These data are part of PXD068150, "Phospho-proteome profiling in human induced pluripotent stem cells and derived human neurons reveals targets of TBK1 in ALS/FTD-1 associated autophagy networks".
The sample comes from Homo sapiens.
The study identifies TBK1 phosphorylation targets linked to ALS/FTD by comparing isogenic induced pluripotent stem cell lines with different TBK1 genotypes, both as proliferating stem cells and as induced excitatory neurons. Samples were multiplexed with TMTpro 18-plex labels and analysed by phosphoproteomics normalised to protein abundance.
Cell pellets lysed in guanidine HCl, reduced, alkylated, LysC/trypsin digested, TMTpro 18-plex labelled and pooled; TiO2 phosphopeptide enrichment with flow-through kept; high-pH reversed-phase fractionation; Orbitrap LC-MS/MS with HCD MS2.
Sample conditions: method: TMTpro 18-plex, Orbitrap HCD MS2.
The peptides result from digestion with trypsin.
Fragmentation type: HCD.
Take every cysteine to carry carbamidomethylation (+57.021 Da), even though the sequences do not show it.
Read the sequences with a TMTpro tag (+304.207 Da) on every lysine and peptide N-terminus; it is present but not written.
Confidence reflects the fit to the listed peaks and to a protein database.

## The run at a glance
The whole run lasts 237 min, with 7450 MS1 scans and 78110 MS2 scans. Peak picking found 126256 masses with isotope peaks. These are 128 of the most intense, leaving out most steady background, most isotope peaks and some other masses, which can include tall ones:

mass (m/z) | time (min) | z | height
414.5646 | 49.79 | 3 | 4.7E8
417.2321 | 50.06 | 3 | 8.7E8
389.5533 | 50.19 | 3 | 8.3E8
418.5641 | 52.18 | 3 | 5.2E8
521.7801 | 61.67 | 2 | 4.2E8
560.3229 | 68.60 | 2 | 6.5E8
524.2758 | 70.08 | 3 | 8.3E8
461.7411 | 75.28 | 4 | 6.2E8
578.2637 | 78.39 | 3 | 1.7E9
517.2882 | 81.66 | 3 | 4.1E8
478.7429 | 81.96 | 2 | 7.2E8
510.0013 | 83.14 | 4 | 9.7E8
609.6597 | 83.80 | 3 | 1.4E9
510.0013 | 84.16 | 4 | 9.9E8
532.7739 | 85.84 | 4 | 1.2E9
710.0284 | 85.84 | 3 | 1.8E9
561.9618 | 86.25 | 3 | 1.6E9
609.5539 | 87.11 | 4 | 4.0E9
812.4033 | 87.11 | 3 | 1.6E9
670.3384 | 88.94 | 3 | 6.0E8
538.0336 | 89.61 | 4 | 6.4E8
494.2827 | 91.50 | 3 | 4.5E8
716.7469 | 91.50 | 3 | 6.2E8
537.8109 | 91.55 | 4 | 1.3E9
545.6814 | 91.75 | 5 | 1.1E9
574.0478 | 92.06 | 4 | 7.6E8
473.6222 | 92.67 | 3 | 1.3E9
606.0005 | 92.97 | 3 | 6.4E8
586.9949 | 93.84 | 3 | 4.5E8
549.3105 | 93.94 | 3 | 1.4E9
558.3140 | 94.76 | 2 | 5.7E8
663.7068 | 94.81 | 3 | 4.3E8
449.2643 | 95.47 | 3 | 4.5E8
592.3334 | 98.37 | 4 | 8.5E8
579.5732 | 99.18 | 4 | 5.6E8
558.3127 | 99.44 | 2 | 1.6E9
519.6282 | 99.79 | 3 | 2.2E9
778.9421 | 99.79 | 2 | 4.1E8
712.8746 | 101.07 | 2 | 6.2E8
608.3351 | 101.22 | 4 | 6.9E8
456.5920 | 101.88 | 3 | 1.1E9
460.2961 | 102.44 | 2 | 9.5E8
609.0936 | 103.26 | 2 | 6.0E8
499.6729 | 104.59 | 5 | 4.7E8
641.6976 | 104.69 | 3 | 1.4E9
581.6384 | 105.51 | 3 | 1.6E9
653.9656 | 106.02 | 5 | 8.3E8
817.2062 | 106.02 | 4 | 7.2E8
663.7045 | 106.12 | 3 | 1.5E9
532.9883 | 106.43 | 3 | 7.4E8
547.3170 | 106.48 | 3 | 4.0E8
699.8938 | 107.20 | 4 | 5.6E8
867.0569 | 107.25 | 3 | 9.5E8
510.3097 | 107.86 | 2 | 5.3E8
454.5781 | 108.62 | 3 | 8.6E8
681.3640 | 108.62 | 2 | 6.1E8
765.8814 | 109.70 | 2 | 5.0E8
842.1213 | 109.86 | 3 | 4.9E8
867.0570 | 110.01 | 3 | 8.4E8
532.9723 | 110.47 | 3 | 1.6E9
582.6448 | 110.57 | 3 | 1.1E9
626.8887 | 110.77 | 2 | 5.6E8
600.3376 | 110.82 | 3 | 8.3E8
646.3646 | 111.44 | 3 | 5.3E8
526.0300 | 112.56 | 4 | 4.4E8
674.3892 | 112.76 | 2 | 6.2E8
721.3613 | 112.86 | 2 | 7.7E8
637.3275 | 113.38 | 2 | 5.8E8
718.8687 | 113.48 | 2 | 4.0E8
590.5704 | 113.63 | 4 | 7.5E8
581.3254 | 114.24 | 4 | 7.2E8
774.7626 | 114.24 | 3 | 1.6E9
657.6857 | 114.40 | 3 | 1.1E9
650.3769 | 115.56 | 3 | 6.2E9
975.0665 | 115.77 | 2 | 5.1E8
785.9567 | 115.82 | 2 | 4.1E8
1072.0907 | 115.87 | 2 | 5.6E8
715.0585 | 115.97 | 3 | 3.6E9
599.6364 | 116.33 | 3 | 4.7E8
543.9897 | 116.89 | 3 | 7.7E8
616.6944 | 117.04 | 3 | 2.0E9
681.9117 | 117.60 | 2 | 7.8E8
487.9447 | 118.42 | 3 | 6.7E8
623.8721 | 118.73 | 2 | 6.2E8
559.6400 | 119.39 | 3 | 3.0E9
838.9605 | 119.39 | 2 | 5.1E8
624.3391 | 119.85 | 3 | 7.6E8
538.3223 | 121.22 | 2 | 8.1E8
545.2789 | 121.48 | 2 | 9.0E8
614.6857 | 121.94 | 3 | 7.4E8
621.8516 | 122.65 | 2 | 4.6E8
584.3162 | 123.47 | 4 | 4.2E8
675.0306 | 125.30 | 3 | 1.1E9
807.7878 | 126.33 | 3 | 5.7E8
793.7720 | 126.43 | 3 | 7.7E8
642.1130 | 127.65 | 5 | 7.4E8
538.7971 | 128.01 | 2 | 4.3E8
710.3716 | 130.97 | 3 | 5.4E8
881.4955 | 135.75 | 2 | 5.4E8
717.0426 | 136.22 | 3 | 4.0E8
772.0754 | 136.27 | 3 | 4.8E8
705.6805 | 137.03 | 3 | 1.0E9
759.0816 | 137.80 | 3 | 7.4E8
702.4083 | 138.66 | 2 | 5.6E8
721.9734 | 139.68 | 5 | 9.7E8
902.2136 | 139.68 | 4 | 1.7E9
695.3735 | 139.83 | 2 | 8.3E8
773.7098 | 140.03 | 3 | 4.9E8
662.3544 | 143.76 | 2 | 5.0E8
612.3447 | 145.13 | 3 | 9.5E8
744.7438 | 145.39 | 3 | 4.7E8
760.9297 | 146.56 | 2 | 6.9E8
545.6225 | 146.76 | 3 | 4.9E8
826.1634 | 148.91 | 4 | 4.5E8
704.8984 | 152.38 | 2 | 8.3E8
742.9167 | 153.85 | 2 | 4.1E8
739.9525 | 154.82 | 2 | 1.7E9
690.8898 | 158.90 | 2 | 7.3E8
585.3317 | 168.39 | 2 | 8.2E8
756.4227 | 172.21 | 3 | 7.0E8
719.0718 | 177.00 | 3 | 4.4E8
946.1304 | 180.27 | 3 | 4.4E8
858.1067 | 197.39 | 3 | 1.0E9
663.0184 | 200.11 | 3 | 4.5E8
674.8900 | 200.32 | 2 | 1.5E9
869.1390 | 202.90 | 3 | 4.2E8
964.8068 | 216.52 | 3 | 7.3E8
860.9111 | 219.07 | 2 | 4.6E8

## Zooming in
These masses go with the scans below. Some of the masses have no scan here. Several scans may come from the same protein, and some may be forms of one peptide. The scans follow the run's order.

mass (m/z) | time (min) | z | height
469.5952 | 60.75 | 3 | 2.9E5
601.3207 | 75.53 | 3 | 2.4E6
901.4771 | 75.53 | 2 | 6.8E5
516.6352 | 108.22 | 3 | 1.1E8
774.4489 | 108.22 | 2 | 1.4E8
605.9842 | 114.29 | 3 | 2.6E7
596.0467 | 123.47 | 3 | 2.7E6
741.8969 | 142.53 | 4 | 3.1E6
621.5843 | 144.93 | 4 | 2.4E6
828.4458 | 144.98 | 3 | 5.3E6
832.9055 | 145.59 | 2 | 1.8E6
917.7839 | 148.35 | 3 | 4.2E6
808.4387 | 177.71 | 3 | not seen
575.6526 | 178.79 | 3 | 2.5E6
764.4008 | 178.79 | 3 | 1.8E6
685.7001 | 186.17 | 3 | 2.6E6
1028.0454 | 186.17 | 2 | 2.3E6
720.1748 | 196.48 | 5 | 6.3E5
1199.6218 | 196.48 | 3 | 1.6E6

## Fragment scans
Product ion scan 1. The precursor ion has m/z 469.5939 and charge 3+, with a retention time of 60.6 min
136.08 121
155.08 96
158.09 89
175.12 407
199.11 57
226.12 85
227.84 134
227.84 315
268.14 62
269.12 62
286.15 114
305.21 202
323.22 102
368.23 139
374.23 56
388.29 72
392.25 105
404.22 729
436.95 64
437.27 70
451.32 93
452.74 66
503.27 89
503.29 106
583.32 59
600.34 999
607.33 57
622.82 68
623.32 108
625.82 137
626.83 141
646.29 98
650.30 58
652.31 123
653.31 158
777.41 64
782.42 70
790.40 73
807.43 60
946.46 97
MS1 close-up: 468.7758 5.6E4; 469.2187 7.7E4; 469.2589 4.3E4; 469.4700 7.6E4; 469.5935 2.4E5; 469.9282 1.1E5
Rank 1: RGSSDPTVQR
Confidence in the match: 99%
Also possible: none
Source protein: Protein CLEC16A (CLEC16A, Q2KHT3)
Annotated peaks: 158.09 -> y1-17, 175.12 -> y1, 199.11 -> internal-PT, 268.14 -> y7^3, 286.15 -> y2-17, 305.21 -> intact tag, 404.22 -> b5^2, 452.74 -> b6^2, 503.27 -> b7^2, 503.29 -> y4, 583.32 -> y5-17, 600.34 -> y5, 790.40 -> b5-17, 807.43 -> b5, 946.46 -> y9

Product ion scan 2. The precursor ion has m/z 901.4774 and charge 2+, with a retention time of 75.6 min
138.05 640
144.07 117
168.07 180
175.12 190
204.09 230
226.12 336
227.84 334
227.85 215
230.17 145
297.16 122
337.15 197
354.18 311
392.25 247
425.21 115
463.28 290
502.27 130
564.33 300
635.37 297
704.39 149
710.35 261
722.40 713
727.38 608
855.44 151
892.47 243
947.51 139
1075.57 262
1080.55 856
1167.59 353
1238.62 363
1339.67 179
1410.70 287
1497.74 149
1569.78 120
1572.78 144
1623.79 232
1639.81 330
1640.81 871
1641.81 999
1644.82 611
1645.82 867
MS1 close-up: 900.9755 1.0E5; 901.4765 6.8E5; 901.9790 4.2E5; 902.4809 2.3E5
Rank 1: SATASPQQPQAQQR
Confidence in the match: 99%
Also possible: none
Source protein: Isoform 5 of Sorbin and SH3 domain-containing protein 1 (SORBS1, Q9BX66-5) (or a close relative)
Annotated peaks: 175.12 -> y1, 226.12 -> internal-PQ, 297.16 -> internal-PQA, 354.18 -> internal-PQQ, 392.25 -> b1, 425.21 -> internal-QPQA, 463.28 -> b2, 502.27 -> y4, 564.33 -> b3, 635.37 -> b4, 704.39 -> b5-18, 710.35 -> y6-17, 722.40 -> b5, 727.38 -> y6, 855.44 -> y7, 892.47 -> prec-18^2, 947.51 -> b7, 1075.57 -> b8, 1080.55 -> y9, 1167.59 -> y10, 1238.62 -> y11, 1339.67 -> y12, 1410.70 -> y13

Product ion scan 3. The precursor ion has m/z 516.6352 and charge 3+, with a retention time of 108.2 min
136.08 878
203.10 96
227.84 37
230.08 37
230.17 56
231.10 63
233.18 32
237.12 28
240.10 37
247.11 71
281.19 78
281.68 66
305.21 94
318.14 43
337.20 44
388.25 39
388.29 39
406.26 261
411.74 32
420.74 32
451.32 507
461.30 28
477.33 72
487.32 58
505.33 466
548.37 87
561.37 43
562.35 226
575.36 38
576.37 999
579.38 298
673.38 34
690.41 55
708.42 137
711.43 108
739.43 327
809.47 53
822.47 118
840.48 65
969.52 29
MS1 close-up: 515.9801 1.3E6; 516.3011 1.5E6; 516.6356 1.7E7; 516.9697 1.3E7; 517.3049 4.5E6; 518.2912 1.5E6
Rank 1: TVAYTEQK
Confidence in the match: 99%
Also possible: none
Source protein: Protein disulfide-isomerase A3 (PDIA3, P30101)
Annotated peaks: 136.08 -> imm(Y), 203.10 -> internal-TE-28, 231.10 -> internal-TE, 281.68 -> y2-17^2, 305.21 -> intact tag, 406.26 -> b1, 451.32 -> y1, 477.33 -> a2, 487.32 -> b2-18, 505.33 -> b2, 548.37 -> a3, 561.37 -> y2-18, 562.35 -> y2-17, 576.37 -> b3, 579.38 -> y2, 690.41 -> y3-18, 708.42 -> y3, 711.43 -> a4, 739.43 -> b4, 809.47 -> y4, 822.47 -> b5-18, 840.48 -> b5, 969.52 -> b6

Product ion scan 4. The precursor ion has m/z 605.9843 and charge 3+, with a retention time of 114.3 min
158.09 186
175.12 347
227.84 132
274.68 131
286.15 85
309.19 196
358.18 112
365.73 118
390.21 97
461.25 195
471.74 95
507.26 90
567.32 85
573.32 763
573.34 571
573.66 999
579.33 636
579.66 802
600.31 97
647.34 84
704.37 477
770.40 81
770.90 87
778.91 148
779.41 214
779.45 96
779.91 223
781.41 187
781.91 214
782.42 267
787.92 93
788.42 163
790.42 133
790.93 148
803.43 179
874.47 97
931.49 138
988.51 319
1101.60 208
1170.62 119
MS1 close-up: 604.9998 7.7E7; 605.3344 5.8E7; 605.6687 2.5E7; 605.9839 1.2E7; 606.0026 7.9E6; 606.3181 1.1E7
Rank 1: SRS[Phospho]LGGAVGSVASGAR
Confidence in the match: 95%
Also possible: none
Source protein: E3 ubiquitin-protein ligase ZNRF2 (ZNRF2, Q8NHG8)
Annotated peaks: 158.09 -> y1-17, 175.12 -> y1, 274.68 -> b2^2, 286.15 -> y3-17, 309.19 -> b3-98^2, 358.18 -> b3^2, 365.73 -> b4-98^2, 390.21 -> y4, 461.25 -> y5, 471.74 -> b6^2, 507.26 -> b7^2, 573.32 -> prec-98^3, 573.66 -> prec-98^3 iso1, 600.31 -> prec-17^3, 647.34 -> y7, 704.37 -> y8, 803.43 -> y9, 874.47 -> y10, 931.49 -> y11, 988.51 -> y12, 1101.60 -> y13, 1170.62 -> y14-98

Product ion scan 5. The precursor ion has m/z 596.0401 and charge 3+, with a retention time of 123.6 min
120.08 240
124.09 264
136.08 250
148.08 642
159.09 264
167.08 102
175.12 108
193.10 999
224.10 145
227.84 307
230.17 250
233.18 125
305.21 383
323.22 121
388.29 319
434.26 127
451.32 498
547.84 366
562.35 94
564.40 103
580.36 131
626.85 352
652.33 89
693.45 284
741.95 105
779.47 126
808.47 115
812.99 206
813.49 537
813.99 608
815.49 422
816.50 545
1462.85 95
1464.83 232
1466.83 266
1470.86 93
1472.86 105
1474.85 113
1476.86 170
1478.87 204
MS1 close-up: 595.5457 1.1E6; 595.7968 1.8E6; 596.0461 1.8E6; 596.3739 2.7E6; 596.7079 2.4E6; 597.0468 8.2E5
Rank 1: none found

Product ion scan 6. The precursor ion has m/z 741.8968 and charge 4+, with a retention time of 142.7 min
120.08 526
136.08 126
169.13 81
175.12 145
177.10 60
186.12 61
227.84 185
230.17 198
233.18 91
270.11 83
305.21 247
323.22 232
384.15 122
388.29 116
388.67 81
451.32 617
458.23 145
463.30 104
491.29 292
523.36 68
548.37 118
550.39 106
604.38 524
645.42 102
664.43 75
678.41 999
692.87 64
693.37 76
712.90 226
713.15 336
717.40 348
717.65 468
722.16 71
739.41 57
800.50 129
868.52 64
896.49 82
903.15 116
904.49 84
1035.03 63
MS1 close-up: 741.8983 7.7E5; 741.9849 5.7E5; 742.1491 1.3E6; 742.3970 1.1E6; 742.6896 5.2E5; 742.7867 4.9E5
Rank 1: WLPVQES[Phospho]STDDKKPGER
Confidence in the match: 35%
Also possible: WLPVQESS[Phospho]TDDKKPGER [30%]; WLPVQESST[Phospho]DDKKPGER [20%]
Source protein: Signal peptidase complex subunit 1 (SPCS1, Q9Y6A9)
Annotated peaks for the first candidate: 175.12 -> y1, 305.21 -> intact tag, 458.23 -> y4, 463.30 -> a1, 491.29 -> b1, 604.38 -> b2, 717.40 -> prec-98^4, 717.65 -> prec-98^4 iso1, 800.50 -> b4

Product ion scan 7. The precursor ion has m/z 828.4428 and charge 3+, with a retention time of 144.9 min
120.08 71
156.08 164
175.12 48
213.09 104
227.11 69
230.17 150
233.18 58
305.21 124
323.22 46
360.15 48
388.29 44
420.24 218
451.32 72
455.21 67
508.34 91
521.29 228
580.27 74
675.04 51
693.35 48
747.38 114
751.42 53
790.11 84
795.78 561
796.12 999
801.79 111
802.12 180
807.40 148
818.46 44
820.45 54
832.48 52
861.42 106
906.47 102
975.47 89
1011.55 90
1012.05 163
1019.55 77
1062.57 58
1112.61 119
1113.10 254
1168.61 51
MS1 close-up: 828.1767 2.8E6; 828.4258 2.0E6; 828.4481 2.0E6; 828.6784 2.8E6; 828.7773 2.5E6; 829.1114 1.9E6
Rank 1: DCLNVLNKS[Phospho]NEGK
Confidence in the match: 99%
Also possible: none
Source protein: Prefoldin subunit 5 (PFDN5, Q99471)
Annotated peaks: 305.21 -> intact tag, 420.24 -> b1, 451.32 -> y1, 508.34 -> y2, 580.27 -> b2, 693.35 -> b3, 751.42 -> y4, 795.78 -> prec-98^3, 796.12 -> prec-98^3 iso1, 807.40 -> b4, 820.45 -> y5-98, 906.47 -> b5, 1019.55 -> b6

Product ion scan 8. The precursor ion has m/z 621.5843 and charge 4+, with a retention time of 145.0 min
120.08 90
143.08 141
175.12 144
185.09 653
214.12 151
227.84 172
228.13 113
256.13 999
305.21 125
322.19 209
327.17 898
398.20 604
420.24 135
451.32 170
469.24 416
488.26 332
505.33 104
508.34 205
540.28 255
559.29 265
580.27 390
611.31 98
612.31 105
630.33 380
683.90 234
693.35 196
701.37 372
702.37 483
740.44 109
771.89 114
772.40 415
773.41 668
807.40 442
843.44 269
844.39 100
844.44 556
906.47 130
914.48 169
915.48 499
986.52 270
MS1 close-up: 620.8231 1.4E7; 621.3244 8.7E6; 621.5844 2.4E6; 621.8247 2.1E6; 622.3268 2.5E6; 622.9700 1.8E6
Same neutral mass as scan 7, in a different charge state and at about the same time. Shared peaks include that scan's b1, b2, b3, b4, b5, y1 and y2.
Rank 1: DCLNVLNKS[Phospho]NEGK
Confidence in the match: 99%
Also possible: none
Source protein: Prefoldin subunit 5 (PFDN5, Q99471)
Annotated peaks: 305.21 -> intact tag, 420.24 -> b1, 451.32 -> y1, 508.34 -> y2, 580.27 -> b2, 683.90 -> y7-98^2, 693.35 -> b3, 740.44 -> y8-98^2, 807.40 -> b4, 906.47 -> b5

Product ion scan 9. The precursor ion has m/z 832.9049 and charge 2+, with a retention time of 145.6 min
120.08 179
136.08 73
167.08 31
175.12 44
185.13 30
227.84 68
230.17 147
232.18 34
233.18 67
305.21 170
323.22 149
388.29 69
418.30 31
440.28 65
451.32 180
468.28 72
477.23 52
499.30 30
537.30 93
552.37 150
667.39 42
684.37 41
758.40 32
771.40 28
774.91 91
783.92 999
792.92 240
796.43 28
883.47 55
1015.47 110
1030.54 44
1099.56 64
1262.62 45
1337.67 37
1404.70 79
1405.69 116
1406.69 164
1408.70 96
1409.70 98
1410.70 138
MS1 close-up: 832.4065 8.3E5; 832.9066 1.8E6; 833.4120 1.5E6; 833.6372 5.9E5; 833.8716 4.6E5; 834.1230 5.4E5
Rank 1: YS[Phospho]FSEDTK
Confidence in the match: 99%
Also possible: none
Source protein: Isoform 5 of Sorbin and SH3 domain-containing protein 1 (SORBS1, Q9BX66-5) (or a close relative)
Annotated peaks: 120.08 -> imm(F), 136.08 -> imm(Y), 305.21 -> intact tag, 440.28 -> a1, 451.32 -> y1, 468.28 -> b1, 537.30 -> b2-98, 552.37 -> y2, 667.39 -> y3, 684.37 -> b3-98, 771.40 -> b4-98, 783.92 -> prec-98^2, 796.43 -> y4, 883.47 -> y5, 1015.47 -> b6-98, 1030.54 -> y6, 1099.56 -> y7-98

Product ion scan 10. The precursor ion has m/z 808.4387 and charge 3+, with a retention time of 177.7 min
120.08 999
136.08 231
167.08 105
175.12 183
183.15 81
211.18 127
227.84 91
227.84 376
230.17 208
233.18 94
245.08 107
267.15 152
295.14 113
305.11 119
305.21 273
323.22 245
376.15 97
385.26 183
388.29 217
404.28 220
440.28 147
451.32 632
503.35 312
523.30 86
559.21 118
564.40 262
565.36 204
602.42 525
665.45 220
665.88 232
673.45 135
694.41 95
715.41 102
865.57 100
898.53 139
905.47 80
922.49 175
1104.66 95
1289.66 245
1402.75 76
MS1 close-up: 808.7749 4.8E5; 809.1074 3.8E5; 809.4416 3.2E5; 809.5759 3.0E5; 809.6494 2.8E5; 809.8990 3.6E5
Rank 1: VVVAE[Dehydrated]NFDEIVNNENK
Confidence in the match: 85%
Also possible: none
Source protein: Protein disulfide-isomerase A3 (PDIA3, P30101)
Annotated peaks: 120.08 -> imm(F), 245.08 -> internal-DE, 305.21 -> intact tag, 404.28 -> b1, 451.32 -> y1, 503.35 -> b2, 565.36 -> y2, 602.42 -> b3, 673.45 -> b4, 694.41 -> y3, 898.53 -> b6, 905.47 -> y5-17, 922.49 -> y5, 1289.66 -> b9, 1402.75 -> b10

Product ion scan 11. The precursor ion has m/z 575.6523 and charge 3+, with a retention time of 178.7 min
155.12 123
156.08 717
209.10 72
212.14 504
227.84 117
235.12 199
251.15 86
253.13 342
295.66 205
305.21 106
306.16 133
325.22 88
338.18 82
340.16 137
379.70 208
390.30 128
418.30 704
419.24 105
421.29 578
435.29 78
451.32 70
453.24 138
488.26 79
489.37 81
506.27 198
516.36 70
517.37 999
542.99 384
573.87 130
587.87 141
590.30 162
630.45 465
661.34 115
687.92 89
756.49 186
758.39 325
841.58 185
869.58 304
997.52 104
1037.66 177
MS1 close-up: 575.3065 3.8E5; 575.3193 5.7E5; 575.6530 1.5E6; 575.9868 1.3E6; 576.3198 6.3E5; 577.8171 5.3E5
Rank 1: LVIGS[Phospho]LPAHLSPH
Confidence in the match: 99%
Also possible: none
Source protein: E3 ubiquitin-protein ligase ZNRF2 (ZNRF2, Q8NHG8)
Annotated peaks: 156.08 -> y1, 209.10 -> internal-AH, 235.12 -> y2-18, 251.15 -> internal-HL, 253.13 -> y2, 295.66 -> y5^2, 305.21 -> intact tag, 306.16 -> internal-PAH, 338.18 -> internal-HLS, 340.16 -> y3, 379.70 -> y7^2, 390.30 -> a1, 418.30 -> b1, 419.24 -> internal-LPAH, 453.24 -> y4, 489.37 -> a2, 506.27 -> internal-PAHLS, 517.37 -> b2, 542.99 -> prec-98^3, 587.87 -> b9-98^2, 590.30 -> y5, 630.45 -> b3, 661.34 -> y6, 687.92 -> b11-98^2, 756.49 -> b5-98, 758.39 -> y7, 869.58 -> b6-98, 997.52 -> y10-98, 1037.66 -> b8-98

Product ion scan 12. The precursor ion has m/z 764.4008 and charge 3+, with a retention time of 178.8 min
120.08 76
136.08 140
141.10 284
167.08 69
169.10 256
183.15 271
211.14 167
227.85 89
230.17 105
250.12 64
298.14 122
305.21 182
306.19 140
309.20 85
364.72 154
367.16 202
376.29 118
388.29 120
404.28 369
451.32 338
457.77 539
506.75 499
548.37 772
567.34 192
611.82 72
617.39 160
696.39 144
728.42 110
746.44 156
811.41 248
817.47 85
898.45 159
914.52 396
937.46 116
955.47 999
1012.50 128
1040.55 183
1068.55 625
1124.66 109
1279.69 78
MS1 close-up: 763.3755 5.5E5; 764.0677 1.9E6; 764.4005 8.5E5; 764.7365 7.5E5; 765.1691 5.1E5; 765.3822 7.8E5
Rank 1: none found

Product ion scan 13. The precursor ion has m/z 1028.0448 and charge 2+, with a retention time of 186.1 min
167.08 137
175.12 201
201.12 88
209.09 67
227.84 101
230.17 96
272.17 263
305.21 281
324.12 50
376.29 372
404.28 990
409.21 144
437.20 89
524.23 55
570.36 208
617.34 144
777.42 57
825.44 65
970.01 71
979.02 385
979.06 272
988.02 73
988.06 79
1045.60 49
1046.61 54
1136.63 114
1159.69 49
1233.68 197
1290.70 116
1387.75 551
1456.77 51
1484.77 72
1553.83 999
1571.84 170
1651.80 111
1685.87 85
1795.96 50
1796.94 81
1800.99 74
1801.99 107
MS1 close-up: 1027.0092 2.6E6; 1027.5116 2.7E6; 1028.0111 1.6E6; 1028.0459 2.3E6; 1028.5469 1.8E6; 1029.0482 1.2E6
Rank 1: VPS[Phospho]PGPPTLTSYSVLR
Confidence in the match: 99%
Also possible: none
Source protein: Tastin (TROAP, Q12815)
Annotated peaks: 175.12 -> y1, 305.21 -> intact tag, 376.29 -> a1, 404.28 -> b1, 437.20 -> internal-SYSV, 570.36 -> b3-98, 617.34 -> y11^2, 777.42 -> y15-98^2, 825.44 -> y7, 979.06 -> prec-98^2, 1136.63 -> y10, 1233.68 -> y11, 1290.70 -> y12, 1387.75 -> y13, 1456.77 -> y14-98, 1553.83 -> y15-98, 1651.80 -> y15

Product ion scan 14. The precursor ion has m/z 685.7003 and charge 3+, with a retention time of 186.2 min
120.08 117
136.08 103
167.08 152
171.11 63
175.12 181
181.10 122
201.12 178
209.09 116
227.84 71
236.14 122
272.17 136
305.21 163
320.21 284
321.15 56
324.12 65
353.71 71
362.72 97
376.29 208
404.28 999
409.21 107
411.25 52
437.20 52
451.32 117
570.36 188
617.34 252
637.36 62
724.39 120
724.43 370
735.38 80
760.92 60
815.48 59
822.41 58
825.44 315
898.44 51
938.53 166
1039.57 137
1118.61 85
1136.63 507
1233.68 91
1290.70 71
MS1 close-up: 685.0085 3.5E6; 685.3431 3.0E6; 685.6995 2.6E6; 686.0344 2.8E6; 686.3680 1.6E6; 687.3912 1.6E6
The same neutral mass as scan 13, at another charge and at about the same time. The peaks in common include scan 13's b1, y1, y7, y10, y11, y11^2 and y12.
Rank 1: VPS[Phospho]PGPPTLTSYSVLR
Confidence in the match: 99%
Also possible: none
Source protein: Tastin (TROAP, Q12815)
Annotated peaks: 136.08 -> imm(Y), 175.12 -> y1, 305.21 -> intact tag, 376.29 -> a1, 404.28 -> b1, 437.20 -> internal-SYSV, 570.36 -> b3-98, 617.34 -> y11^2, 637.36 -> y5, 724.39 -> y6, 724.43 -> b5-98, 822.41 -> b5, 825.44 -> y7, 938.53 -> y8, 1039.57 -> y9, 1118.61 -> y10-18, 1136.63 -> y10, 1233.68 -> y11, 1290.70 -> y12

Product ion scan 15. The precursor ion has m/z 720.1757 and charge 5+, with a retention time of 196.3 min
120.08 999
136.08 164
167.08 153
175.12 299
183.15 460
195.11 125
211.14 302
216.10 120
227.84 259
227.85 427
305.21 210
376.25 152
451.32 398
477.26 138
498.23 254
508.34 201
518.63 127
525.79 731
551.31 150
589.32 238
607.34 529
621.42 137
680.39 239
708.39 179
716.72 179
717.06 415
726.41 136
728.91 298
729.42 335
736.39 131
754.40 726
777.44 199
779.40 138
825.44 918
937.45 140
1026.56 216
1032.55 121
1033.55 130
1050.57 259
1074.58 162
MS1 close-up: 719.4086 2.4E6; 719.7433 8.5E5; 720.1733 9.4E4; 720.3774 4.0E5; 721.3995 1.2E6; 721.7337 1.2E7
Rank 1: ASGSFAPISQTPPSFS[Phospho]PPPPLVPPAPEDLRR
Confidence in the match: 60%
Also possible: ASGSFAPISQTPPS[Phospho]FSPPPPLVPPAPEDLRR [15%]; ASGSFAPISQT[Phospho]PPSFSPPPPLVPPAPEDLRR [5%]
Source protein: Isoform 5 of Sorbin and SH3 domain-containing protein 1 (SORBS1, Q9BX66-5) (or a close relative)
Annotated peaks for the first candidate: 120.08 -> imm(F), 175.12 -> y1, 183.15 -> internal-PI-28, 195.11 -> internal-PP, 211.14 -> internal-PI, 216.10 -> internal-SQ, 305.21 -> intact tag, 376.25 -> b1, 477.26 -> y8^2, 518.63 -> y14^3, 525.79 -> y9^2, 589.32 -> b4-18, 607.34 -> b4, 680.39 -> y12^2, 726.41 -> a5, 728.91 -> y13^2, 729.42 -> y13^2 iso1, 736.39 -> b5-18, 754.40 -> b5, 777.44 -> y14^2, 825.44 -> b6, 1032.55 -> y9-18, 1033.55 -> y9-18 iso1, 1050.57 -> y9, 1074.58 -> y20-98^2

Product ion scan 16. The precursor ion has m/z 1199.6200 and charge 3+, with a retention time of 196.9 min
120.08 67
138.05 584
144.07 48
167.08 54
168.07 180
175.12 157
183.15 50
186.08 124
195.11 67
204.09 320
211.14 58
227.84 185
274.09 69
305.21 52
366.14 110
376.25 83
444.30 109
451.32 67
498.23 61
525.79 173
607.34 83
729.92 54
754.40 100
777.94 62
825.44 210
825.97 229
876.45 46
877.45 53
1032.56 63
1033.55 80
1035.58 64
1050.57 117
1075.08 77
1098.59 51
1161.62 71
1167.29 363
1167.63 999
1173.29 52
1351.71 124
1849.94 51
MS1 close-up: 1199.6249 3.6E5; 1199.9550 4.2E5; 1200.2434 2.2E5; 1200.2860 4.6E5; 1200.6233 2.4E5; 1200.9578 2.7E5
Rank 1: ASGSFAPISQTPPSFS[Phospho]PPPPLVPPAPEDLRR
Confidence in the match: 70%
Also possible: ASGSFAPISQTPPS[Phospho]FSPPPPLVPPAPEDLRR [15%]
Source protein: Isoform 5 of Sorbin and SH3 domain-containing protein 1 (SORBS1, Q9BX66-5) (or a close relative)
Annotated peaks for the first candidate: 120.08 -> imm(F), 175.12 -> y1, 305.21 -> intact tag, 376.25 -> b1, 444.30 -> y3, 525.79 -> y9^2, 607.34 -> b4, 754.40 -> b5, 825.44 -> b6, 825.97 -> y15^2, 1032.56 -> y9-18, 1033.55 -> y9-18 iso1, 1035.58 -> b8, 1050.57 -> y9, 1351.71 -> b11

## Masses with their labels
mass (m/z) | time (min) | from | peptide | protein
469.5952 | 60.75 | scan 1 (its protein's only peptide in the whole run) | RGSSDPTVQR | CLEC16A (rests on one peptide)
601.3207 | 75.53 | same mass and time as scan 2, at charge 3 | SATASPQQPQAQQR | SORBS1 (or a close relative)
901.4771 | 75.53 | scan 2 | SATASPQQPQAQQR | SORBS1 (or a close relative)
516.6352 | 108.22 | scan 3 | TVAYTEQK | PDIA3
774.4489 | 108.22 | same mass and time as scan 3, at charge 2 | TVAYTEQK | PDIA3
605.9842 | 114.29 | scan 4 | SRS[Phospho]LGGAVGSVASGAR | ZNRF2
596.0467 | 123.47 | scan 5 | unknown | -
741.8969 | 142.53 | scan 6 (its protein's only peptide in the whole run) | WLPVQES[Phospho]STDDKKPGER (site uncertain) | SPCS1 (rests on one peptide)
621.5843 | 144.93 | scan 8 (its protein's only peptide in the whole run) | DCLNVLNKS[Phospho]NEGK | PFDN5 (rests on one peptide)
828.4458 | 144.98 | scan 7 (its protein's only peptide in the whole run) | DCLNVLNKS[Phospho]NEGK | PFDN5 (rests on one peptide)
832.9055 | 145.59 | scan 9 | YS[Phospho]FSEDTK | SORBS1 (or a close relative)
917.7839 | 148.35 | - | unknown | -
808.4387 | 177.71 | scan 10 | VVVAE[Dehydrated]NFDEIVNNENK | PDIA3
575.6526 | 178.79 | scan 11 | LVIGS[Phospho]LPAHLSPH | ZNRF2
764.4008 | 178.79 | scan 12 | unknown | -
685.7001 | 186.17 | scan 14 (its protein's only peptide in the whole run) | VPS[Phospho]PGPPTLTSYSVLR | TROAP (rests on one peptide)
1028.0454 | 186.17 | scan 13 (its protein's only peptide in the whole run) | VPS[Phospho]PGPPTLTSYSVLR | TROAP (rests on one peptide)
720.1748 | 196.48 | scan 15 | ASGSFAPISQTPPSFS[Phospho]PPPPLVPPAPEDLRR (site uncertain) | SORBS1 (or a close relative)
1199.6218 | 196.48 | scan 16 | ASGSFAPISQTPPSFS[Phospho]PPPPLVPPAPEDLRR (site uncertain) | SORBS1 (or a close relative)

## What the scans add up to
- Scans 2, 9, 15 and 16: 3 peptides of Isoform 5 of Sorbin and SH3 domain-containing protein 1 (SORBS1, Q9BX66-5). These scans cover residues 218-248, 434-441 and 919-932 of its 1004 residues. Each could also come from a close relative.
- Scans 3 and 10: 2 peptides of Protein disulfide-isomerase A3 (PDIA3, P30101). These scans cover residues 219-226 and 380-395 of its 505 residues.
- Scans 4 and 11: 2 peptides of E3 ubiquitin-protein ligase ZNRF2 (ZNRF2, Q8NHG8). These scans cover residues 80-95 and 141-153 of its 242 residues.